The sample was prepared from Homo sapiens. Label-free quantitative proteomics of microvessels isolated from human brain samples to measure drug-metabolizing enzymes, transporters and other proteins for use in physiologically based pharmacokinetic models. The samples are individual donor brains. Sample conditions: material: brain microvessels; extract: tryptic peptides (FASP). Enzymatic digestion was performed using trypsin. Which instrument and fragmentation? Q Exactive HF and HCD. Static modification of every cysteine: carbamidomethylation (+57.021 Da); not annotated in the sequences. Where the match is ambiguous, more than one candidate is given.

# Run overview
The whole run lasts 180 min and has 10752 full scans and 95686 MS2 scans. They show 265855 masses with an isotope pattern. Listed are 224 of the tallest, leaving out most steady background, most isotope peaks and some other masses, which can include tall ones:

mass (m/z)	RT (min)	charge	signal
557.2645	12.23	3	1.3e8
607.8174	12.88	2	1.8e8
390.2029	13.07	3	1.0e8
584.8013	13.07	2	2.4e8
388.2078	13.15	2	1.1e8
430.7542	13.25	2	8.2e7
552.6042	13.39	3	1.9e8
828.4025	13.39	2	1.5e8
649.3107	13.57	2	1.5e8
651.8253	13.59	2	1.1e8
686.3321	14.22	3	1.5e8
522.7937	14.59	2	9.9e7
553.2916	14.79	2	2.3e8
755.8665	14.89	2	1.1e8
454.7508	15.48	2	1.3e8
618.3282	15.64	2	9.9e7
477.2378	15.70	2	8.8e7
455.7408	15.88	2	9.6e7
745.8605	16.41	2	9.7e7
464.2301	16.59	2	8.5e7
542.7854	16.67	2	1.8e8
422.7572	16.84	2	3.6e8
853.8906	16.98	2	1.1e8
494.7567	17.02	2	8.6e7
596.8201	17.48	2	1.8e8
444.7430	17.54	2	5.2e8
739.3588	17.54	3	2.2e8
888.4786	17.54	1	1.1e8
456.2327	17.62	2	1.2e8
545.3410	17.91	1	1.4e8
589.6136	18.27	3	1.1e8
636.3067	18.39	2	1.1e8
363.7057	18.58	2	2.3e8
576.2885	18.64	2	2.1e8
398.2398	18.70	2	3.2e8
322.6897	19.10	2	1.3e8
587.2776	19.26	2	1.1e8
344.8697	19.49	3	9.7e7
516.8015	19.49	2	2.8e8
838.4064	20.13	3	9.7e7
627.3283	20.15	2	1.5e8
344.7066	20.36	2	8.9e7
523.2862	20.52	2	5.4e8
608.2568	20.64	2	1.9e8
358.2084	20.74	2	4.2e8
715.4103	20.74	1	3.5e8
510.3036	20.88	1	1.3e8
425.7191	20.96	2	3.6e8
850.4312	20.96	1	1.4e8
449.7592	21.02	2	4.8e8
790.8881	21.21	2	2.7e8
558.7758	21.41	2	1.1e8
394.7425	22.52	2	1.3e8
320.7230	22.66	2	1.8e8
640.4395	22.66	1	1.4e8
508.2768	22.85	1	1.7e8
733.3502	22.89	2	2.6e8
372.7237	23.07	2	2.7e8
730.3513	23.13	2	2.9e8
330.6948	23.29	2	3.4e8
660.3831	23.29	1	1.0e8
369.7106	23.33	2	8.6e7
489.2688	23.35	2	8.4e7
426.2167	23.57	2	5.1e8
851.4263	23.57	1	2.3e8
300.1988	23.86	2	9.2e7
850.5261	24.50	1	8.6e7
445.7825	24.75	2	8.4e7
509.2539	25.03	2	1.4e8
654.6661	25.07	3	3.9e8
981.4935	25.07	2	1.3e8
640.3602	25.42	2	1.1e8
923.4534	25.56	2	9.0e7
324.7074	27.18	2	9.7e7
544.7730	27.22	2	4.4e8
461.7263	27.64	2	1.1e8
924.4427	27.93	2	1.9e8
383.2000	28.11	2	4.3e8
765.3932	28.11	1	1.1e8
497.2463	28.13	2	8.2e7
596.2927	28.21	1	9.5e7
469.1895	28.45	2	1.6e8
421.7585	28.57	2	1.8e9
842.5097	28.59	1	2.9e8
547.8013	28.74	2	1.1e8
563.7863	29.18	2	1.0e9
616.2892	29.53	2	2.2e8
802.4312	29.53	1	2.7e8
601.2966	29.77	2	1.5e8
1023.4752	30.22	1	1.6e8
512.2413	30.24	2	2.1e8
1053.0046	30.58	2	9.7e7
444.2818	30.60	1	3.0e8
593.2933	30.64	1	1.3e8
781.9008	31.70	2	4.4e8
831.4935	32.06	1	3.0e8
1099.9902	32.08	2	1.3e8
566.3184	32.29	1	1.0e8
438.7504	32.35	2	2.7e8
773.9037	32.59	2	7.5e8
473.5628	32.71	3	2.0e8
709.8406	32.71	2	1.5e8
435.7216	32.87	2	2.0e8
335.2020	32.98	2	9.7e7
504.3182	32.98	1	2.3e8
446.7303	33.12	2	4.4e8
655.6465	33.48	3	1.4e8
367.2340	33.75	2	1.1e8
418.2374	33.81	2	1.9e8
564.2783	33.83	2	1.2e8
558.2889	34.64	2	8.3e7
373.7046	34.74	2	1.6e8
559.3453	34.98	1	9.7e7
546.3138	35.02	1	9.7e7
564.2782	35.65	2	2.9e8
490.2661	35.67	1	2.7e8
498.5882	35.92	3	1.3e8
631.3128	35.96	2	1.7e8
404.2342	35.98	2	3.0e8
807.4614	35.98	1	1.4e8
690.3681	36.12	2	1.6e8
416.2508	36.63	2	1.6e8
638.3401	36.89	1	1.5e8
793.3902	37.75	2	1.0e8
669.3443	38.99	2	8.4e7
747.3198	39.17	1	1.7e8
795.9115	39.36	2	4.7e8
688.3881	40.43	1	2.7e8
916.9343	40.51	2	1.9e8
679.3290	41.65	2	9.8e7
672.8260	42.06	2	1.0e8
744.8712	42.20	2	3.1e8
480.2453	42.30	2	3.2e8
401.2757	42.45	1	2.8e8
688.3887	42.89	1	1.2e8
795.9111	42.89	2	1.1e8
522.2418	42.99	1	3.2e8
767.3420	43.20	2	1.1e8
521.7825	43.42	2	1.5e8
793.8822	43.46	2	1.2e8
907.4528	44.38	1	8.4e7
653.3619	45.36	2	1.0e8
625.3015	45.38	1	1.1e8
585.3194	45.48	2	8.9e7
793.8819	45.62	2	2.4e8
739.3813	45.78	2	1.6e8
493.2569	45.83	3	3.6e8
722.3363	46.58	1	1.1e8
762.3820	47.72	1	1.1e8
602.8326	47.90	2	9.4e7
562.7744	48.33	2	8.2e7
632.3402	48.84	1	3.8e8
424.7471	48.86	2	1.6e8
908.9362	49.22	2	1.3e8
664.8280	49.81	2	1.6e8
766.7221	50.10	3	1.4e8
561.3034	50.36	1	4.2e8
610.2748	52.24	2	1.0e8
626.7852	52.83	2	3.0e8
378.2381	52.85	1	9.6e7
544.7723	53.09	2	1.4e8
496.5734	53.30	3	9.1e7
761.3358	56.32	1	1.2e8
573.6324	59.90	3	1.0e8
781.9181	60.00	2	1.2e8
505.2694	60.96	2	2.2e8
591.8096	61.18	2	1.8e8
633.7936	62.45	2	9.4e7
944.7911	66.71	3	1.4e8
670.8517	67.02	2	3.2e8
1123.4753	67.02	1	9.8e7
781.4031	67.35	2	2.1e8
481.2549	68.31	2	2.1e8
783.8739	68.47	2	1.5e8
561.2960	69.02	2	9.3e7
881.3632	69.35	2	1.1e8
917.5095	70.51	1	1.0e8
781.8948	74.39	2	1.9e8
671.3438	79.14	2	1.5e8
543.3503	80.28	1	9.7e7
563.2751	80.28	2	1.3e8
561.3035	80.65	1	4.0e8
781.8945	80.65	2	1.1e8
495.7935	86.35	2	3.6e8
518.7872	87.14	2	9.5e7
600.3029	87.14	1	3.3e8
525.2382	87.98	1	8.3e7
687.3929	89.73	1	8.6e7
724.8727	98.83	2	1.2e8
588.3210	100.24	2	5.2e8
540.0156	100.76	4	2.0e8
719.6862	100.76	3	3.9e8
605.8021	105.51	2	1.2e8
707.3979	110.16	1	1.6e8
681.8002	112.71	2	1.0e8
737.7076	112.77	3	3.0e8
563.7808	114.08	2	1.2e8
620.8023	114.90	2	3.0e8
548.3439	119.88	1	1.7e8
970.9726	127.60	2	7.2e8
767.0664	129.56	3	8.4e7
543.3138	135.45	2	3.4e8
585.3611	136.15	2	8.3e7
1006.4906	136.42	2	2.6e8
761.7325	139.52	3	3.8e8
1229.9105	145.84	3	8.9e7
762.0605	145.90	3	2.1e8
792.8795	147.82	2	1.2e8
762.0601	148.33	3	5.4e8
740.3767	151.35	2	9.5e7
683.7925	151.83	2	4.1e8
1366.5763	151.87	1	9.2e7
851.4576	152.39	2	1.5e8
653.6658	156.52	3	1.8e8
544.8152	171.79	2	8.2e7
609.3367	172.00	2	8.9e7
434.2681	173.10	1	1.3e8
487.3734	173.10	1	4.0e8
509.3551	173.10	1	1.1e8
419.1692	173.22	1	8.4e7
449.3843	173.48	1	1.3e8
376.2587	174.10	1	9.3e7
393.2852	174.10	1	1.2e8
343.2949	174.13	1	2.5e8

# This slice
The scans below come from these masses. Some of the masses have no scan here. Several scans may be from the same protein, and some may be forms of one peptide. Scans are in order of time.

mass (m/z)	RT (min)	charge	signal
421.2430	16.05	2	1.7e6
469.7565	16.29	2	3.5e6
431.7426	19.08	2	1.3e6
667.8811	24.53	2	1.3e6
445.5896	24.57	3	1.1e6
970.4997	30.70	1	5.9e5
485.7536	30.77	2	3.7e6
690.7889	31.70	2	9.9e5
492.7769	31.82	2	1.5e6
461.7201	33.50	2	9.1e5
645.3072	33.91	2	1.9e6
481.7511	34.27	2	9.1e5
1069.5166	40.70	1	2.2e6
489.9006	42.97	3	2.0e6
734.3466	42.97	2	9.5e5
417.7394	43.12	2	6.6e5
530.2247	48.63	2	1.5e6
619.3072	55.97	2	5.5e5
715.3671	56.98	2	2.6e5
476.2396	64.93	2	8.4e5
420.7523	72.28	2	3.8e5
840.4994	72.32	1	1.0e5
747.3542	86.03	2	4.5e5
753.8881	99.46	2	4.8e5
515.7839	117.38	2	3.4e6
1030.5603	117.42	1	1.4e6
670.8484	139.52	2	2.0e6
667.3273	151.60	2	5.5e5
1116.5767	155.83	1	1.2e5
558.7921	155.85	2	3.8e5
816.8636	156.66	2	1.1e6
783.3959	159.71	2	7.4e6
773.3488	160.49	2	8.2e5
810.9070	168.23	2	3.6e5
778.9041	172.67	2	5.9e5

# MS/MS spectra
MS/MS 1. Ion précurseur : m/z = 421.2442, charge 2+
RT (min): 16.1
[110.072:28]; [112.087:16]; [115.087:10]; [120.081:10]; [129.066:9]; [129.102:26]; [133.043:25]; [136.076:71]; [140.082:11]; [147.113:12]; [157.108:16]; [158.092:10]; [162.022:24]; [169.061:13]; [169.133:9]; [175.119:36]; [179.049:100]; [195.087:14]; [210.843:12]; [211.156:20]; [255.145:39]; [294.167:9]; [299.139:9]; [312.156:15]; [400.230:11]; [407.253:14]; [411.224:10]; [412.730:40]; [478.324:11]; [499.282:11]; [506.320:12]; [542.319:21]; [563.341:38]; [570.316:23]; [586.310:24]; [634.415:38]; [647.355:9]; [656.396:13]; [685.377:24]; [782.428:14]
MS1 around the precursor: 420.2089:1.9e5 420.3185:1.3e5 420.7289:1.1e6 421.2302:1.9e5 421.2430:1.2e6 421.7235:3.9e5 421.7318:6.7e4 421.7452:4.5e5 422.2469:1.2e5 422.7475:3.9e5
Call: RVWGAPR [high, 99%]
Peak annotations: y1 175.119; y4 400.230; y5 586.310; y6 685.377; b4 499.282; b5 570.316; y1-H2O 157.108; y1-NH3 158.092; y2-NH3 255.145; a5 542.319; prec-NH3++ 412.730; imm. R-NH3 112.087

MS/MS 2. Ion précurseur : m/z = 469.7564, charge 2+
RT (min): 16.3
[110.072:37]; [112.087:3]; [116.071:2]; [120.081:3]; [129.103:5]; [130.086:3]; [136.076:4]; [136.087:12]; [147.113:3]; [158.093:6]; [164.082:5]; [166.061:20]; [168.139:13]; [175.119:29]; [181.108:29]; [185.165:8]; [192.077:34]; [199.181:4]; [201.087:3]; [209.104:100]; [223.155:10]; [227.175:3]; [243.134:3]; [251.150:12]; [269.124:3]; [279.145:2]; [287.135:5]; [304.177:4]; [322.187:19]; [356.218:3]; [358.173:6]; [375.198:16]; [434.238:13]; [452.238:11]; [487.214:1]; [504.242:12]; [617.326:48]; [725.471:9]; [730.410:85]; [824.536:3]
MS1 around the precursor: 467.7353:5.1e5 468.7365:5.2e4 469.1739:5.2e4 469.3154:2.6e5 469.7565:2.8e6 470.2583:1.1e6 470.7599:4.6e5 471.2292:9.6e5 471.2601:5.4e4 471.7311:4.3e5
Call: AHLLEAER [high, 99%]
Peak annotations: y1 175.119; y3 375.198; y4 504.242; y5 617.326; y6 730.410; y7++ 434.238; b2 209.104; b3 322.187; y1-NH3 158.093; y2-NH3 287.135; y3-NH3 358.173; y4-NH3 487.214; b3-H2O 304.177; a2 181.108; internal LL-CO 199.181; internal EA 201.087; internal HL-CO 223.155; internal LL 227.175; internal LE 243.134; internal HL 251.150; internal LLE 356.218; imm. H 110.072; imm. R-NH3 112.087

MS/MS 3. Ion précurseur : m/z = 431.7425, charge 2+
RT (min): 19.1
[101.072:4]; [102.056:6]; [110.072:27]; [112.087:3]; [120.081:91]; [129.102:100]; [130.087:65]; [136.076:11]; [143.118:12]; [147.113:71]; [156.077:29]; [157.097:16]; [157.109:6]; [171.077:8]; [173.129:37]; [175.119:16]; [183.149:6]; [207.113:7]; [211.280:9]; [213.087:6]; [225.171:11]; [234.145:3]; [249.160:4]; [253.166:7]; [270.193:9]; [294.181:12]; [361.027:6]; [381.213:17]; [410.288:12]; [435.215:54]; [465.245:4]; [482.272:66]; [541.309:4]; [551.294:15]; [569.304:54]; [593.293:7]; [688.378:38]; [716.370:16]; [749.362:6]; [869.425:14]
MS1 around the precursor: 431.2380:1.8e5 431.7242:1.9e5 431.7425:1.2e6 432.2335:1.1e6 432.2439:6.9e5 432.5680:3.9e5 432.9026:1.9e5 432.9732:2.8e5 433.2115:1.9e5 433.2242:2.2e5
Call: RLPDSFK [fairly high, 95%]
Peak annotations: y1 147.113; y2 294.181; y3 381.213; y5 593.293; b2 270.193; b4 482.272; b5 569.304; b6 716.370; y1-H2O 129.102; y1-NH3 130.087; b2-NH3 253.166; b4-NH3 465.245; b5-H2O 551.294; a5 541.309; a6 688.378; internal PD 213.087; imm. R-NH3 112.087; imm. F 120.081

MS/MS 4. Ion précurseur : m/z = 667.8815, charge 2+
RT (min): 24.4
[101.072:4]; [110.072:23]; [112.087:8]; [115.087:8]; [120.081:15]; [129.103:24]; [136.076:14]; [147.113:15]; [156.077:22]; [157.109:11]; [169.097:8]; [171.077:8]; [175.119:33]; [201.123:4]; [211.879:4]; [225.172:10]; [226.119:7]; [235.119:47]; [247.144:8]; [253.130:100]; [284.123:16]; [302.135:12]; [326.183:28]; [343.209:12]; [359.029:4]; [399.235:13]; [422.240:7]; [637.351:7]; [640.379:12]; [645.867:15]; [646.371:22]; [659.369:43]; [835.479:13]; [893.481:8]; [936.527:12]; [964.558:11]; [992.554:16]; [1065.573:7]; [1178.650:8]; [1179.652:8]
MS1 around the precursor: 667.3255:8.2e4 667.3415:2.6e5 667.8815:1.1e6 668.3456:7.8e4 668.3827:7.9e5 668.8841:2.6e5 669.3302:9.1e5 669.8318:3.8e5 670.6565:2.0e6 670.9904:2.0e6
Call: RLETPAPQVPAR [high, 99%]
Peak annotations: y1 175.119; y3 343.209; y8 835.479; y9 936.527; y10 1065.573; y11 1178.650; b3 399.235; b8 893.481; b9 992.554; y1-H2O 157.109; y3-NH3 326.183; a9 964.558; prec-NH3++ 659.369; internal PQVP 422.240; imm. Q 101.072; imm. R-NH3 112.087; y11 isotope 1179.652

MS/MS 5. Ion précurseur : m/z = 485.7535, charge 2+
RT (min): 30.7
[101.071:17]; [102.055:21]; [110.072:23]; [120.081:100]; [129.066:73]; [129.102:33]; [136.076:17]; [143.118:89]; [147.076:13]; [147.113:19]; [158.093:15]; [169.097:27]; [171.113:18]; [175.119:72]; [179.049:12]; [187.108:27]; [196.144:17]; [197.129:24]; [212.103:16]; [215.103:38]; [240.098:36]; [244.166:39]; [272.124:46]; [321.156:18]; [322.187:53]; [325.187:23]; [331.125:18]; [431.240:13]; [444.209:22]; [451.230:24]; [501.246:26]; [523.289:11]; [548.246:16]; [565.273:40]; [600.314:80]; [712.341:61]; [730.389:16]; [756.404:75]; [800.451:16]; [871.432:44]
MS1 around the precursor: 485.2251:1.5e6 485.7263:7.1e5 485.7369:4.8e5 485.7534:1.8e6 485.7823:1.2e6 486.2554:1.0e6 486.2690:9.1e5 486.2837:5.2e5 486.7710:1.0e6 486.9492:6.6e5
Call: VDGVVYYR [high, 99%]
Peak annotations: y1 175.119; y3 501.246; y4 600.314; y6 756.404; y7 871.432; b2 215.103; b3 272.124; y1-NH3 158.093; y2-NH3 321.156; a2 187.108; imm. Y 136.076

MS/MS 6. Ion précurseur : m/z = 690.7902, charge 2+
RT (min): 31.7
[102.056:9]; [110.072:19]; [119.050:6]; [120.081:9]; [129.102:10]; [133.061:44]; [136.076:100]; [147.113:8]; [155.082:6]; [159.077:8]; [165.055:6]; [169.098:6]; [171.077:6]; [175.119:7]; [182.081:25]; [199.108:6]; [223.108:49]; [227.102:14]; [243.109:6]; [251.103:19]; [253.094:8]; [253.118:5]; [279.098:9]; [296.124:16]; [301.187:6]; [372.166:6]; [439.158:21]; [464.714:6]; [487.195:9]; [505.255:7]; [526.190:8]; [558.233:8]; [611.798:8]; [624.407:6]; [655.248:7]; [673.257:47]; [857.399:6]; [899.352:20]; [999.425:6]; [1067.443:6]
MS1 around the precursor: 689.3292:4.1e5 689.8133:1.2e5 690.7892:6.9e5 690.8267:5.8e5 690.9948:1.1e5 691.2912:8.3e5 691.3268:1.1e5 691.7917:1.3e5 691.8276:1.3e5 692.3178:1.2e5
Call: FSHDADPEVSYN [high, 99%]
Peak annotations: y1 133.061; y2 296.124; b3 372.166; b4 487.195; b5 558.233; b6 673.257; b8 899.352; y2-NH3 279.098; b6-H2O 655.248; b10-H2O 1067.443; internal PE-CO 199.108; internal SY-CO 223.108; internal PE 227.102; internal SY 251.103; internal HD 253.094; internal HDAD 439.158; imm. E 102.056; imm. H 110.072; imm. F 120.081; imm. Y 136.076

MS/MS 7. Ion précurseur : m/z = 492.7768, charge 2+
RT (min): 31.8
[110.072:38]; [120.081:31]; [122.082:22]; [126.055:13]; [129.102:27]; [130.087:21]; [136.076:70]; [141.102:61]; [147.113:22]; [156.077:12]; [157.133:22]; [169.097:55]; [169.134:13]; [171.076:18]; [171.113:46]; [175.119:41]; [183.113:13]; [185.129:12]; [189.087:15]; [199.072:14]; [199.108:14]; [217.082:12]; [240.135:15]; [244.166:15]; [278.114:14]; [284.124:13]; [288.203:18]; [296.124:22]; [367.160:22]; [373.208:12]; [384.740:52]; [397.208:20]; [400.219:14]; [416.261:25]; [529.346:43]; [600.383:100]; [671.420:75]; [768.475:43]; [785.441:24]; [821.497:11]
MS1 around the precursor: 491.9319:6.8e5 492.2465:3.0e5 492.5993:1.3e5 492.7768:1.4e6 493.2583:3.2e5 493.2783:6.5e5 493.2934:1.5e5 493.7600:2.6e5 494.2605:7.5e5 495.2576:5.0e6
Call: ESPAALQLR [high, 99%]
Peak annotations: y1 175.119; y2 288.203; y3 416.261; y4 529.346; y5 600.383; y6 671.420; y7 768.475; y7++ 384.740; b2 217.082; b2-H2O 199.072; b3-H2O 296.124; b4-H2O 367.160; a2 189.087; internal PA-CO 141.102; internal AL-CO 157.133; internal PA 169.097; internal AL 185.129; internal PAA 240.135

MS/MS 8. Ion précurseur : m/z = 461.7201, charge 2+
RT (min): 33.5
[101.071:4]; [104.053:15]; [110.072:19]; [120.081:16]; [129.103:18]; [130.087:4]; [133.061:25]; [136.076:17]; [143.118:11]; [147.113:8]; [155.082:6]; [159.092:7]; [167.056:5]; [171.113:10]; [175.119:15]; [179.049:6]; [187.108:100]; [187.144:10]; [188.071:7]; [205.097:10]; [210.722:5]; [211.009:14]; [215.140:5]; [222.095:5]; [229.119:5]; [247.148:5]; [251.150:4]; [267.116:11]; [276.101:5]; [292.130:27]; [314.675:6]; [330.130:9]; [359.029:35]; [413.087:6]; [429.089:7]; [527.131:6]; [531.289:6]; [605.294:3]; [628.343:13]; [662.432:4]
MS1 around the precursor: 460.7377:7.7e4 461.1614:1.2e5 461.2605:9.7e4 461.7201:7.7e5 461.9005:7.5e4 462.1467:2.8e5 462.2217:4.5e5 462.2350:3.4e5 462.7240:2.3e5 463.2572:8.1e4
Call: FKDDVMPA [low, 40%]
Peak annotations: y2 187.108; b5 605.294; internal DDV 330.130; imm. M 104.053; imm. F 120.081

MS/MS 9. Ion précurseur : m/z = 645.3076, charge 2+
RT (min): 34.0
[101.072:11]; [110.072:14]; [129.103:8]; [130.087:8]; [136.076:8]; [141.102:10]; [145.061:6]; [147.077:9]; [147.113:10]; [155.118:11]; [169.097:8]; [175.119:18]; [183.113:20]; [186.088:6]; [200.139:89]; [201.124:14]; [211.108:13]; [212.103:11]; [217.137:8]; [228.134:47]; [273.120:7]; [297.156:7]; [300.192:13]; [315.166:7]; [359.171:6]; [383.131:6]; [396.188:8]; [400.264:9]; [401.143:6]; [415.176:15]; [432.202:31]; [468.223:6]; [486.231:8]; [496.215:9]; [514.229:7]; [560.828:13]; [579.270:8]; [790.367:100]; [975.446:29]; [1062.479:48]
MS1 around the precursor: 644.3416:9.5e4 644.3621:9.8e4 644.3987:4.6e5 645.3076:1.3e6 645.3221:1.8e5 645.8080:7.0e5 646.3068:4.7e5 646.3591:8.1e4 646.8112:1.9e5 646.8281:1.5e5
Call: NLSGQPNFPCR [high, 99%]
Peak annotations: y1 175.119; y3 432.202; y4 579.270; y6 790.367; y8 975.446; y9 1062.479; b2 228.134; b3 315.166; y3-NH3 415.176; b2-NH3 211.108; b3-H2O 297.156; a2 200.139; internal SG 145.061; internal LS-H2O 183.113; internal GQ 186.088; internal LS 201.124; internal PN 212.103; internal SGQ 273.120; internal PNF 359.171; imm. Q 101.072

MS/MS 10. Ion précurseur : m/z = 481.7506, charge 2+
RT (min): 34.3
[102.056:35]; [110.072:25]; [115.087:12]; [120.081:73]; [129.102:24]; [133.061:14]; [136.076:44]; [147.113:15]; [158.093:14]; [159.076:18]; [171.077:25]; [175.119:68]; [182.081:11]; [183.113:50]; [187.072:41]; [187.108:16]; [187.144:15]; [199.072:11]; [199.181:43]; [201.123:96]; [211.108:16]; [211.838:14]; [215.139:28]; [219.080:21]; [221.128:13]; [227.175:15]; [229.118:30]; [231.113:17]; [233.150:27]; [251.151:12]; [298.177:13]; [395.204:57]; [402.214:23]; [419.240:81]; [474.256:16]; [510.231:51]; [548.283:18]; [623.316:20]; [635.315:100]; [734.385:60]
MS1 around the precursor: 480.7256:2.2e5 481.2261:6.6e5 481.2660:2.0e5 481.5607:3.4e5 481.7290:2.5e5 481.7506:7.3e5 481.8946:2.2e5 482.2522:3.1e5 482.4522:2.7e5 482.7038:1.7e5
Call: EVVSEPFR [high, 99%]
Peak annotations: y1 175.119; y3 419.240; y4 548.283; y5 635.315; y6 734.385; b2 229.118; y1-NH3 158.093; y3-NH3 402.214; b2-H2O 211.108; a1 102.056; a2 201.123; internal VS 187.108; imm. F 120.081

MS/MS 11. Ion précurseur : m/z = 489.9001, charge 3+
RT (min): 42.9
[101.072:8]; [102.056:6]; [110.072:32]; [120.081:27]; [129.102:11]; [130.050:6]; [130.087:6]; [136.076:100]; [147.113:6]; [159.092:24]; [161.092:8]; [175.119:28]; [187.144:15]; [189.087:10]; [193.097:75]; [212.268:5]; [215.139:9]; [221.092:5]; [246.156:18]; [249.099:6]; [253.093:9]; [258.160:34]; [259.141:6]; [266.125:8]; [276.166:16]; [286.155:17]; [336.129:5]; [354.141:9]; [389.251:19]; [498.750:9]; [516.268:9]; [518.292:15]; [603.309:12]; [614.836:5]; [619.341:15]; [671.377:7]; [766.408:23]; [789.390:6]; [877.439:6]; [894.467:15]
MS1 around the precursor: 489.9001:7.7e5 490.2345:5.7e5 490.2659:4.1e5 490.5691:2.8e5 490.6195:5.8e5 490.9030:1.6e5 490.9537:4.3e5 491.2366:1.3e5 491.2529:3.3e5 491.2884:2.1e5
Call: GYTDHQFTELTR [high, 99%]
Peak annotations: y1 175.119; y2 276.166; y3 389.251; y4 518.292; y5 619.341; y6 766.408; y7 894.467; y8++ 516.268; b2 221.092; y2-NH3 259.141; y7-NH3 877.439; a2 193.097; internal LT-CO 187.144; internal LT 215.139; internal DH 253.093; internal HQ 266.125; internal TDH-H2O 336.129; internal TDH 354.141; imm. Q 101.072; imm. E 102.056; imm. H 110.072; imm. F 120.081; imm. Y 136.076

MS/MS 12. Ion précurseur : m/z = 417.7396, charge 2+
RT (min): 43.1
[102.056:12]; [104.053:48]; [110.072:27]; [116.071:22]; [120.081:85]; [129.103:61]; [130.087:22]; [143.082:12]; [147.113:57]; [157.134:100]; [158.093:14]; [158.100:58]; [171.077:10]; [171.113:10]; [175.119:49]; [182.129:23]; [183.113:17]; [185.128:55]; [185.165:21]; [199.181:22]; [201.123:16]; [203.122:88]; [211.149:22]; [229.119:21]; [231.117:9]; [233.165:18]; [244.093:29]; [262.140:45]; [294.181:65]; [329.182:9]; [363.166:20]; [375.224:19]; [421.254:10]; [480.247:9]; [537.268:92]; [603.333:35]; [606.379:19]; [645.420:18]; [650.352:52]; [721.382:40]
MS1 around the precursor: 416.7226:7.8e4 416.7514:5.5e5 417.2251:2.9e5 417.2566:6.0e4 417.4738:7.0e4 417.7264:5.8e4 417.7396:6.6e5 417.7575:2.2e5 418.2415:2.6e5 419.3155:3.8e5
Call: LAIGGEFK [high, 99%]
Peak annotations: y1 147.113; y2 294.181; y4 480.247; y5 537.268; y6 650.352; y7 721.382; b2 185.128; y1-H2O 129.103; y1-NH3 130.087; a2 157.134; internal IG 171.113; internal GGE 244.093; imm. E 102.056; imm. F 120.081

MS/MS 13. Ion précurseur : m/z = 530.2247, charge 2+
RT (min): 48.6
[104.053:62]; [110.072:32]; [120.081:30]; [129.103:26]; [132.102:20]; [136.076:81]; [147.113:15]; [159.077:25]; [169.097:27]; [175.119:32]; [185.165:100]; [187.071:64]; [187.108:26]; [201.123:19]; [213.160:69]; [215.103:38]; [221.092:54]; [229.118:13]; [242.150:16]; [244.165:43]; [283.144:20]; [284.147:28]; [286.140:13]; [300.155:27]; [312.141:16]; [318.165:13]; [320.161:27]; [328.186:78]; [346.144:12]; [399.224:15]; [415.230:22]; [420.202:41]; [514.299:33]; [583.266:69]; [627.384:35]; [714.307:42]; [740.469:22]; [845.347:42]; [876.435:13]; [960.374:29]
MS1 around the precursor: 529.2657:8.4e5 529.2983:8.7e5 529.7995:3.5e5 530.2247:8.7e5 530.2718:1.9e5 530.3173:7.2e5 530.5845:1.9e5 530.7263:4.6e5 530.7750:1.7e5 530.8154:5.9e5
Call: VDMMYGGMR [high, 99%]
Peak annotations: y1 175.119; y4 420.202; y5 583.266; y6 714.307; y7 845.347; y8 960.374; b2 215.103; b3 346.144; a2 187.108; imm. M 104.053; imm. Y 136.076

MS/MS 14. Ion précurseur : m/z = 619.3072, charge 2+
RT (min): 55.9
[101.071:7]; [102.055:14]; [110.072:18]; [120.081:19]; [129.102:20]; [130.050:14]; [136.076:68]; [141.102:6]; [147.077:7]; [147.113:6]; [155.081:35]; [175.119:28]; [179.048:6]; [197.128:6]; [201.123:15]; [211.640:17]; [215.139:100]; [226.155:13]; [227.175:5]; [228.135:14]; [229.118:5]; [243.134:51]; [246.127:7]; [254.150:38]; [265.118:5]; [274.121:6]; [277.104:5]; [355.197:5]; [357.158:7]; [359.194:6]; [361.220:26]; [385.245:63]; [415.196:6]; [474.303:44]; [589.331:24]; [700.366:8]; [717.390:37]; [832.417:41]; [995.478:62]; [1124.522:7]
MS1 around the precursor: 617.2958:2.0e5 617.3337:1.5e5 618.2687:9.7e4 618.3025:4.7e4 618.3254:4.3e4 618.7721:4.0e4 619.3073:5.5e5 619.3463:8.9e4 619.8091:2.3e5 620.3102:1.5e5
Call: LEYDQDLSVR [high, 99%]
Peak annotations: y1 175.119; y3 361.220; y4 474.303; y5 589.331; y6 717.390; y7 832.417; y8 995.478; y9 1124.522; b2 243.134; y6-NH3 700.366; a2 215.139; internal LS 201.123; internal DL 229.118; imm. Q 101.071; imm. E 102.055; imm. Y 136.076

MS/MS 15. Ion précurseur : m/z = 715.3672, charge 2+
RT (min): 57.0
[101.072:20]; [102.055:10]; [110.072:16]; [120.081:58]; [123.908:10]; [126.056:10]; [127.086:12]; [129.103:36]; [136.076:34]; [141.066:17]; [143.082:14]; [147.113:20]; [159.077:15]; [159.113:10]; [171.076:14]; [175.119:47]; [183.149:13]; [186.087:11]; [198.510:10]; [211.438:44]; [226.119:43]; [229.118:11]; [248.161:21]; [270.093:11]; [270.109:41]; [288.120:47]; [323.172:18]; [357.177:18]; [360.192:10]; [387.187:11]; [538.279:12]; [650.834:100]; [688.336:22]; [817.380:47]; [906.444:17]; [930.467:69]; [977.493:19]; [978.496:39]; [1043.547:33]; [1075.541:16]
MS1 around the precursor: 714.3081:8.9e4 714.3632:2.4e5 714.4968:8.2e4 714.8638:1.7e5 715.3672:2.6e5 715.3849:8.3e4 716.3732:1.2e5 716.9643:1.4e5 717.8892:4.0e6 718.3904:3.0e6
Call: GTEVLLENGDINR [high, 99%]
Peak annotations: y1 175.119; y6 688.336; y7 817.380; y8 930.467; y9 1043.547; b2 159.077; b3 288.120; b4 387.187; b2-H2O 141.066; b3-H2O 270.109; internal LEN 357.177; imm. E 102.055

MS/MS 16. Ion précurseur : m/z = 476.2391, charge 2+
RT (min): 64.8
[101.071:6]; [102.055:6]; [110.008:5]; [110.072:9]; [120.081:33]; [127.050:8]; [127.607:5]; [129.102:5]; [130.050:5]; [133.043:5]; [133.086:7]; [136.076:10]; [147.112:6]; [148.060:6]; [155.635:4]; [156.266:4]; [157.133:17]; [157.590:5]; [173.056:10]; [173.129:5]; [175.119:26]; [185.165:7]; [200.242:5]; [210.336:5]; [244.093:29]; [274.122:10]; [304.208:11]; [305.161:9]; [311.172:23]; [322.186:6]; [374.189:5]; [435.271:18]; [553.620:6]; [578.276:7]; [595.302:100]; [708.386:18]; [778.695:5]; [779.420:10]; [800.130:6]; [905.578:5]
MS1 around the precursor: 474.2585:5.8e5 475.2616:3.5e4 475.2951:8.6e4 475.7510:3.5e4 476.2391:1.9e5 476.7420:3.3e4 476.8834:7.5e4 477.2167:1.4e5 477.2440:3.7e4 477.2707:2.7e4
Call: GDAICIFR [high, 99%]
Peak annotations: y1 175.119; y2 322.186; y3 435.271; y4 595.302; y5 708.386; y6 779.420; b2 173.056; b3 244.093; y2-NH3 305.161; y4-NH3 578.276; internal IC 274.122; imm. F 120.081; imm. C(cam) 133.043

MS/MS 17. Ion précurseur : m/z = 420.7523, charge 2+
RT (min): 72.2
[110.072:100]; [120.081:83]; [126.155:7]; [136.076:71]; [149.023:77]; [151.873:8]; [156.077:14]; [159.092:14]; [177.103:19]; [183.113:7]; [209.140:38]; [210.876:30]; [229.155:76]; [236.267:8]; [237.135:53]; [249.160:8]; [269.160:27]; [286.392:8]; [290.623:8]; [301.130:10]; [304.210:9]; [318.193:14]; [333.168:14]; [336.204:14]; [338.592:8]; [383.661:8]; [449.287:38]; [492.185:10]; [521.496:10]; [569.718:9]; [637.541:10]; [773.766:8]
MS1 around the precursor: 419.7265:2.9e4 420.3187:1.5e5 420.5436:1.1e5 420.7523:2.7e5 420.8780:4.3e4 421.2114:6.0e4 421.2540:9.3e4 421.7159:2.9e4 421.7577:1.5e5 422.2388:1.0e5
Call: HVVLYPL [fairly high, 95%]
Peak annotations: y2 229.155; b2 237.135; b3 336.204; b4 449.287; b3-H2O 318.193; a2 209.140; imm. H 110.072; imm. Y 136.076

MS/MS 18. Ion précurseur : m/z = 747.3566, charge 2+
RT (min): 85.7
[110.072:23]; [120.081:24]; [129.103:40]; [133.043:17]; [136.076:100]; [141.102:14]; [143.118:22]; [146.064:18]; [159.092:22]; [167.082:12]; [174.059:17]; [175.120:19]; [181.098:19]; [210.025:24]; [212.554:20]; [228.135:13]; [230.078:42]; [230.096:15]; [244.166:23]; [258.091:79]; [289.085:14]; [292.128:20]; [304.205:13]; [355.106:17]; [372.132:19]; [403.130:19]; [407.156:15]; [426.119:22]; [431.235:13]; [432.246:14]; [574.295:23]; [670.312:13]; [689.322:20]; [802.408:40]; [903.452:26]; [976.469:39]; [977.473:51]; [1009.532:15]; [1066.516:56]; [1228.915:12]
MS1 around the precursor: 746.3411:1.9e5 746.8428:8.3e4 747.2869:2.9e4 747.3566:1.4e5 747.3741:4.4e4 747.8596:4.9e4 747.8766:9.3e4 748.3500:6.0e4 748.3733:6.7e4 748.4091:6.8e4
Call: GIPCYTLDGDNIR [high, 99%]
Peak annotations: y1 175.120; y5 574.295; y6 689.322; y7 802.408; y8 903.452; y9 1066.516; a2 143.118; imm. C(cam) 133.043; imm. Y 136.076

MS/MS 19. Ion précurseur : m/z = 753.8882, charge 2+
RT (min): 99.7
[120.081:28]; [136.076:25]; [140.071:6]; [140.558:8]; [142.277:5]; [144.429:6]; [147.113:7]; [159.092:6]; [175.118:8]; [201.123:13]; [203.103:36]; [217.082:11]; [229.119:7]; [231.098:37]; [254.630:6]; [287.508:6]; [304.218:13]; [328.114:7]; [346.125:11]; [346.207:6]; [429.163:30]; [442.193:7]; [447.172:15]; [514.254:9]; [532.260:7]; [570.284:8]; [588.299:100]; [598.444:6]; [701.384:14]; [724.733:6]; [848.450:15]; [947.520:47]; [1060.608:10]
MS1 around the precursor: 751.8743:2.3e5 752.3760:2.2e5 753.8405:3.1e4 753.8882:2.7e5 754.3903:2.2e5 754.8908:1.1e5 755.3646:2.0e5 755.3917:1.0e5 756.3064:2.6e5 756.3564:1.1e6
Call: TEDTIVFLPQTDK [high, 99%]
Peak annotations: y1 147.113; y5 588.299; y6 701.384; y7 848.450; y8 947.520; y9 1060.608; b2 231.098; b3 346.125; b4 447.172; y5-H2O 570.284; b3-H2O 328.114; b4-H2O 429.163; a2 203.103; internal DT 217.082; internal PQTD 442.193; imm. F 120.081

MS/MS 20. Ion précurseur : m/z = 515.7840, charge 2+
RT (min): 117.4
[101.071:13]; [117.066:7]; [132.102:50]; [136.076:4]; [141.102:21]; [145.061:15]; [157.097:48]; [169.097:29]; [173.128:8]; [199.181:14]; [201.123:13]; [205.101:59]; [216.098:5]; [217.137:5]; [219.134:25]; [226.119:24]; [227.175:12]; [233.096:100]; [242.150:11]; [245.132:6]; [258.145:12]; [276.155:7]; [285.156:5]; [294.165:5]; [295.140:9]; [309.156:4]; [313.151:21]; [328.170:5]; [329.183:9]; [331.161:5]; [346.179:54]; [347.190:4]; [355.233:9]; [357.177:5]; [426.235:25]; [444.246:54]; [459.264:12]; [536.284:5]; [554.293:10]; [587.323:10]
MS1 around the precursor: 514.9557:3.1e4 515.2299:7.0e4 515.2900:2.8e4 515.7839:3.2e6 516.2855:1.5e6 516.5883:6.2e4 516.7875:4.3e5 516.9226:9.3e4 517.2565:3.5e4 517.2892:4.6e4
Call: TMLLQPAGSL [high, 99%]
Peak annotations: y1 132.102; y2 219.134; y3 276.155; y4 347.190; y5 444.246; b2 233.096; b3 346.179; b4 459.264; b5 587.323; y2-H2O 201.123; y3-H2O 258.145; y4-H2O 329.183; y5-H2O 426.235; y6-H2O 554.293; b3-H2O 328.170; a2 205.101; internal GS-CO 117.066; internal PA-CO 141.102; internal GS 145.061; internal PA 169.097; internal LL-CO 199.181; internal AGS 216.098; internal ML-CO 217.137; internal QP 226.119; internal LL 227.175; internal LQ 242.150; internal ML 245.132; internal PAGS 313.151; internal LLQ 355.233; imm. Q 101.071

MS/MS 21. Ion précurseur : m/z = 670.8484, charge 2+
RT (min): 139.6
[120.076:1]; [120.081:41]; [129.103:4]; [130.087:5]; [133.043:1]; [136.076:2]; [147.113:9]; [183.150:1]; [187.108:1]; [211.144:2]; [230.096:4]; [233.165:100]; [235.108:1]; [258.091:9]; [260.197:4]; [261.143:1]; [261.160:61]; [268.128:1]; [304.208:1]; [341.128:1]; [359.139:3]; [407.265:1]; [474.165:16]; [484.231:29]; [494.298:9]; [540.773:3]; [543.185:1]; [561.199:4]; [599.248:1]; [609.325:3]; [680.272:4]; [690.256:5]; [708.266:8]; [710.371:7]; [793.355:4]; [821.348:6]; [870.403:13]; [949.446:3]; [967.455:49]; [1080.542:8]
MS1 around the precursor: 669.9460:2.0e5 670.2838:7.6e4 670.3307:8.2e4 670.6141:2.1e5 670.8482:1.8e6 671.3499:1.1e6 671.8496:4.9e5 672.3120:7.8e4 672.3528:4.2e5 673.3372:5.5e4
Call: FILPCTDSFIK [high, 99%]
Peak annotations: y1 147.113; y2 260.197; y3 407.265; y4 494.298; y5 609.325; y6 710.371; y7 870.403; y8 967.455; y8++ 484.231; y9 1080.542; y9++ 540.773; b2 261.160; y1-H2O 129.103; y1-NH3 130.087; y8-H2O 949.446; a2 233.165; internal LP-CO 183.150; internal LP 211.144; internal PC-CO 230.096; internal SF 235.108; internal PC 258.091; internal PCT-H2O 341.128; internal PCT 359.139; internal PCTD 474.165; internal PCTDS 561.199; internal PCTDSF 708.266; imm. F 120.081; imm. C(cam) 133.043

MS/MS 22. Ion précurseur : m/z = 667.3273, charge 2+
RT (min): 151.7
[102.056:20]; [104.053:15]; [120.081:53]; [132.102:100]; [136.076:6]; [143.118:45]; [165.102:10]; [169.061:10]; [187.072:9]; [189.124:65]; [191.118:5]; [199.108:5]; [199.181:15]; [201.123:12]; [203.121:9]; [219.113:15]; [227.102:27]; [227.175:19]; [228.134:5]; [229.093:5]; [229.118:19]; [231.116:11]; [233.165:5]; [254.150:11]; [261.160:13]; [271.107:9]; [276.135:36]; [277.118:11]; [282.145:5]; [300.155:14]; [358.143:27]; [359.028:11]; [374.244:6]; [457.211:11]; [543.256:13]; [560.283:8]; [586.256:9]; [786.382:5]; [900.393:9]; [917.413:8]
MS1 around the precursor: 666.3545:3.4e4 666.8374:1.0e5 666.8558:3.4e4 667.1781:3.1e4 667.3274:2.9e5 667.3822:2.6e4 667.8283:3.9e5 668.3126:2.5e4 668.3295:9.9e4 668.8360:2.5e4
Call: FALNNPEMVEGL [high, 99%]
Peak annotations: y1 132.102; y2 189.124; b2 219.113; b5 560.283; b7 786.382; b8 917.413; y3-H2O 300.155; b5-NH3 543.256; b8-NH3 900.393; a2 191.118; internal EG-H2O 169.061; internal EG 187.072; internal PE-CO 199.108; internal VE-CO 201.123; internal MV-CO 203.121; internal PE 227.102; internal LN 228.134; internal NN 229.093; internal VE 229.118; internal MV 231.116; internal PEM 358.143; internal PEMV 457.211; internal PEMVE 586.256; imm. E 102.056; imm. M 104.053; imm. F 120.081

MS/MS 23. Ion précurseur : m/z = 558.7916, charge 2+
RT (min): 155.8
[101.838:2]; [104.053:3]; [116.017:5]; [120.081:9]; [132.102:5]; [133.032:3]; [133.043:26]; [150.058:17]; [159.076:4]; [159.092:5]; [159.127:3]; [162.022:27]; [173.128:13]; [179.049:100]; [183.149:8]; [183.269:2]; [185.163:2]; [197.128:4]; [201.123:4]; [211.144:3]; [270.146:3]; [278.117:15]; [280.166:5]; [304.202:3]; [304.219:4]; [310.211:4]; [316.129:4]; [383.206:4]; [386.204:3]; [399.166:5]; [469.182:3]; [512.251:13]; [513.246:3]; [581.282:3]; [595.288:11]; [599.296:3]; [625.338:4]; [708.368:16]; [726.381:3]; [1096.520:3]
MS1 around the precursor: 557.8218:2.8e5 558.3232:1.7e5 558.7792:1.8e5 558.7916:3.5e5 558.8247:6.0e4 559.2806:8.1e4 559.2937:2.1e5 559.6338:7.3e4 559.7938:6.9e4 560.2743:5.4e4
Call: LPVWETIVC [high, 99%]
Peak annotations: y1 179.049; y2 278.117; b2 211.144; b3 310.211; b5 625.338; b6 726.381; b6-H2O 708.368; a2 183.149; internal PV 197.128; internal WE 316.129; internal PVW 383.206; internal PVWE 512.251; imm. C(cam) 133.043; imm. W 159.092

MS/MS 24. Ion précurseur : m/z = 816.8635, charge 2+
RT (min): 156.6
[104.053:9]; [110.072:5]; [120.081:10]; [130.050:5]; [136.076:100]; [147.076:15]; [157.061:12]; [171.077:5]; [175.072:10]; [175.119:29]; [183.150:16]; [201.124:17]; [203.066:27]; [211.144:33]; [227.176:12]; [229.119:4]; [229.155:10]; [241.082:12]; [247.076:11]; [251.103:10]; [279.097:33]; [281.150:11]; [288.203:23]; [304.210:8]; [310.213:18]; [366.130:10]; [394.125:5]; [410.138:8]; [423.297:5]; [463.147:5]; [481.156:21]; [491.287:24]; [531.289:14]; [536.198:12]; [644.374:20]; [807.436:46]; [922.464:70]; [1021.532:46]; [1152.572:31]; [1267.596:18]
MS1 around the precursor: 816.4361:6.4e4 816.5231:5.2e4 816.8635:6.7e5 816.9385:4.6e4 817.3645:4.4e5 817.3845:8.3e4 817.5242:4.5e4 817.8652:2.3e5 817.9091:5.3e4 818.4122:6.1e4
Call: SDYDMVDYLNELR [high, 99%]
Peak annotations: y1 175.119; y2 288.203; y4 531.289; y5 644.374; y6 807.436; y7 922.464; y8 1021.532; y9 1152.572; y10 1267.596; b2 203.066; b3 366.130; b4 481.156; b4-H2O 463.147; a2 175.072; internal DM 247.076; internal DY-CO 251.103; internal DY 279.097; internal DYD 394.125; internal YDM 410.138; imm. M 104.053; imm. Y 136.076

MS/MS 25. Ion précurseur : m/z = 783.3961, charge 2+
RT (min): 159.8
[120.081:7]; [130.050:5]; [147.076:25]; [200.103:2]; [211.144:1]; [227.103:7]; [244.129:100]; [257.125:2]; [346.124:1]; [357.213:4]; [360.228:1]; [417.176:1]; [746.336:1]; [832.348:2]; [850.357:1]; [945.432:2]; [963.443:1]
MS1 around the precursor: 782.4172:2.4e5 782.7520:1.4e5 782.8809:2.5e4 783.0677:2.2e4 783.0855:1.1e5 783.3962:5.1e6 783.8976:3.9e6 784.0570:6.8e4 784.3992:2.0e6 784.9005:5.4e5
Call: AQGFTEDTIVFLPQ [high, 99%]
Peak annotations: y1 147.076; y2 244.129; y3 357.213; b2 200.103; b3 257.125; b8 850.357; b9 963.443; y1-NH3 130.050; y2-NH3 227.103; b8-H2O 832.348; b9-H2O 945.432; internal LP 211.144; internal TED 346.124; internal IVF 360.228; imm. F 120.081

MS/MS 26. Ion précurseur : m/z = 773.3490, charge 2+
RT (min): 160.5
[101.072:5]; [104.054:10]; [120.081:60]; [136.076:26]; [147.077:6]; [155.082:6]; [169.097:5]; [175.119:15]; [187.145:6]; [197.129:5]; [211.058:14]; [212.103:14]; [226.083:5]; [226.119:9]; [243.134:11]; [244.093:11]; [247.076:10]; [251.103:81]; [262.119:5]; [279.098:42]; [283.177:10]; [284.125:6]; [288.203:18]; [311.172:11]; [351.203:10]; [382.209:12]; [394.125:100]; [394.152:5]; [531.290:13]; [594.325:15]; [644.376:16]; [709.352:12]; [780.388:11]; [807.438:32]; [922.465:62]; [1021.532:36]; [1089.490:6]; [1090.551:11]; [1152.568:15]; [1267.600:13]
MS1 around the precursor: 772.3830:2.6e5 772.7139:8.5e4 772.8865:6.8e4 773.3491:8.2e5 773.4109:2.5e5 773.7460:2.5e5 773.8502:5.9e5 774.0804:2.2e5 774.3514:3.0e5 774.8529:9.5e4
Relative to scan 24, the neutral mass is about 87.03 Da lighter. The peaks in common include that scan's y2, y4, y5, y6, y7, y8, y9 and y10. Shifted by that mass: that scan's b3 to 279.098 (b2 here), b4 to 394.125 (b3 here).
Call: DYDMVDYLNELR [high, 99%]
Peak annotations: y1 175.119; y2 288.203; y4 531.290; y5 644.376; y6 807.438; y7 922.465; y8 1021.532; y9 1152.568; y10 1267.600; b2 279.098; b3 394.125; a2 251.103; internal NE-H2O 226.083; internal EL 243.134; internal NE 244.093; internal DM 247.076; imm. M 104.054; imm. Y 136.076

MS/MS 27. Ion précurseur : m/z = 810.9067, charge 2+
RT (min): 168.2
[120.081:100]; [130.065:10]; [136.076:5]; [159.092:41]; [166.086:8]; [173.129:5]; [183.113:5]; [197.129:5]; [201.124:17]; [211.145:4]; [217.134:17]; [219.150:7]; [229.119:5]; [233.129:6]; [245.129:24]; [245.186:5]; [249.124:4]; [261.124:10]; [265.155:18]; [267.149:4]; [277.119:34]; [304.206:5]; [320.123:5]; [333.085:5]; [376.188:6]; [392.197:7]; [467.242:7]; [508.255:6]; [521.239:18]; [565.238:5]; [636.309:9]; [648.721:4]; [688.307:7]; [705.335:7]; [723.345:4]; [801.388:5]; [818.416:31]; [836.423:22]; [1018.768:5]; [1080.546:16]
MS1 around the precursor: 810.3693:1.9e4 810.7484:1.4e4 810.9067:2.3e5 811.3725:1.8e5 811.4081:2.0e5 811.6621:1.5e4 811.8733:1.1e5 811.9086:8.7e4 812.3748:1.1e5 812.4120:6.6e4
Call: QIHEGASLPFFEVF [high, 99%]
Peak annotations: y1 166.086; y2 265.155; b4 508.255; b6 636.309; b7 723.345; b8 836.423; b9++ 467.242; b10 1080.546; y3-H2O 376.188; b7-H2O 705.335; b8-H2O 818.416; internal SL-CO 173.129; internal SL-H2O 183.113; internal SL 201.124; internal LP 211.145; internal PF-CO 217.134; internal EV 229.119; internal PF 245.129; internal FE-CO 249.124; internal FE 277.119; internal PFF 392.197; internal PFFE 521.239; imm. F 120.081

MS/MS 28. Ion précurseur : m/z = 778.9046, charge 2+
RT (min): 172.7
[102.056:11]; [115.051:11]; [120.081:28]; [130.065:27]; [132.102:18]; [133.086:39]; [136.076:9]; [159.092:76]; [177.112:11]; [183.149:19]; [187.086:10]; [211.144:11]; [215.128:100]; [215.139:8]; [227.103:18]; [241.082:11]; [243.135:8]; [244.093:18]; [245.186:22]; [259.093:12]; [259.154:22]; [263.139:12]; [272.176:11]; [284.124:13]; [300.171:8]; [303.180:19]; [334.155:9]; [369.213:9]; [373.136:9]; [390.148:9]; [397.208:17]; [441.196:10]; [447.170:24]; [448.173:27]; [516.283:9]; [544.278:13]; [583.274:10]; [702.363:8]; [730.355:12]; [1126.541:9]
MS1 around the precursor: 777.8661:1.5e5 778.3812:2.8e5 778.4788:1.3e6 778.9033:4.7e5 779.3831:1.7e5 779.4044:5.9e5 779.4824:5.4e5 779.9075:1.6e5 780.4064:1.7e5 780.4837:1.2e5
Call: GGEEPLPEGLFWLL [high, 99%]
Peak annotations: y1 132.102; y2 245.186; b2 115.051; b3 244.093; b4 373.136; b6 583.274; b11 1126.541; internal PEG 284.124; internal LPEG 397.208; internal PEGLF 544.278; internal PEGLFW 730.355; imm. E 102.056; imm. F 120.081; imm. W 159.092

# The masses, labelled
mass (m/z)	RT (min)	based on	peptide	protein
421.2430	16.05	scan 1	RVWGAPR	PCSK1N
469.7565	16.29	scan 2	AHLLEAER	PCSK1N
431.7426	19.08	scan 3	RLPDSFK	STOM
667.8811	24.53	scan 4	RLETPAPQVPAR	PCSK1N
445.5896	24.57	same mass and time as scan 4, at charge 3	RLETPAPQVPAR	PCSK1N
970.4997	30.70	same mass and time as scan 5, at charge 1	VDGVVYYR	STOM (or a close relative)
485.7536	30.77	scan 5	VDGVVYYR	STOM (or a close relative)
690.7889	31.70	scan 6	FSHDADPEVSYN	PSMD2
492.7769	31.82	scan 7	ESPAALQLR	STOM
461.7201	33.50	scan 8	FKDDVMPA (only a guess)	TM9SF3, if the peptide is right
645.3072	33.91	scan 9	NLSGQPNFPCR	TM9SF3
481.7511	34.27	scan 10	EVVSEPFR	PSMD2
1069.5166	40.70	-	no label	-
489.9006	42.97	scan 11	GYTDHQFTELTR	CS
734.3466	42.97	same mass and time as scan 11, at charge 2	GYTDHQFTELTR	CS
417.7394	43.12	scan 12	LAIGGEFK	KPNB1
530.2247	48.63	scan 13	VDMMYGGMR	CS
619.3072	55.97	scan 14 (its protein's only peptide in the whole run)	LEYDQDLSVR	SNX5 (rests on one peptide)
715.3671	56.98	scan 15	GTEVLLENGDINR	DCAKD
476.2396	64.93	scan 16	GDAICIFR	SSRP1
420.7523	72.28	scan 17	HVVLYPL	AIP
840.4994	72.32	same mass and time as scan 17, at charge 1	HVVLYPL	AIP
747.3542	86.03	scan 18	GIPCYTLDGDNIR	PAPSS1
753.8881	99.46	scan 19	TEDTIVFLPQTDK	PTGDS
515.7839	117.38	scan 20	TMLLQPAGSL	PTGDS
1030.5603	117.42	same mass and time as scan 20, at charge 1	TMLLQPAGSL	PTGDS
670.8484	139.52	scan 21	FILPCTDSFIK	STOM
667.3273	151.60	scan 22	FALNNPEMVEGL	NDRG1
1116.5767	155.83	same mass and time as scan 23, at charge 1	LPVWETIVC	AIP
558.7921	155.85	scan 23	LPVWETIVC	AIP
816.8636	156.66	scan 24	SDYDMVDYLNELR	KPNB1
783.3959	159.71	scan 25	AQGFTEDTIVFLPQ	PTGDS
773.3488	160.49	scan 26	DYDMVDYLNELR	KPNB1
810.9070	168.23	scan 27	QIHEGASLPFFEVF	PAPSS1
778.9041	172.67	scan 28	GGEEPLPEGLFWLL	CS

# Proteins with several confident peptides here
- Scans 1, 2 and 4: 3 peptides of ProSAAS (PCSK1N, Q9UHG2). These scans cover residues 80-87, 111-117 and 244-255 of its 260 residues.
- Scans 3, 5, 7 and 21: 4 peptides of Stomatin (STOM, P27105). These scans cover residues 14-20, 83-93, 118-125 and 243-251 of its 288 residues. 1 of the peptides could also come from a close relative.
- Scans 6 and 10: 2 peptides of 26S proteasome non-ATPase regulatory subunit 2 (PSMD2, Q13200). These scans cover residues 581-588 and 713-724 of its 908 residues.
- Scans 11, 13 and 28: 3 peptides of Citrate synthase, mitochondrial (CS, O75390). These scans cover residues 65-73, 110-123 and 245-256 of its 466 residues.
- Scans 12, 24 and 26: 3 peptides of Importin subunit beta-1 (KPNB1, Q14974). These scans cover residues 722-729 and 750-762 of its 876 residues.
- Scans 17 and 23: 2 peptides of AH receptor-interacting protein (AIP, O00170). These scans cover residues 70-78 and 94-100 of its 330 residues.
- Scans 18 and 27: 2 peptides of Bifunctional 3'-phosphoadenosine 5'-phosphosulfate synthase 1 (PAPSS1, O43252). These scans cover residues 80-92 and 144-157 of its 624 residues.
- Scans 19, 20 and 25: 3 peptides of Prostaglandin-H2 D-isomerase (PTGDS, P41222). These scans cover residues 93-102 and 169-185 of its 190 residues.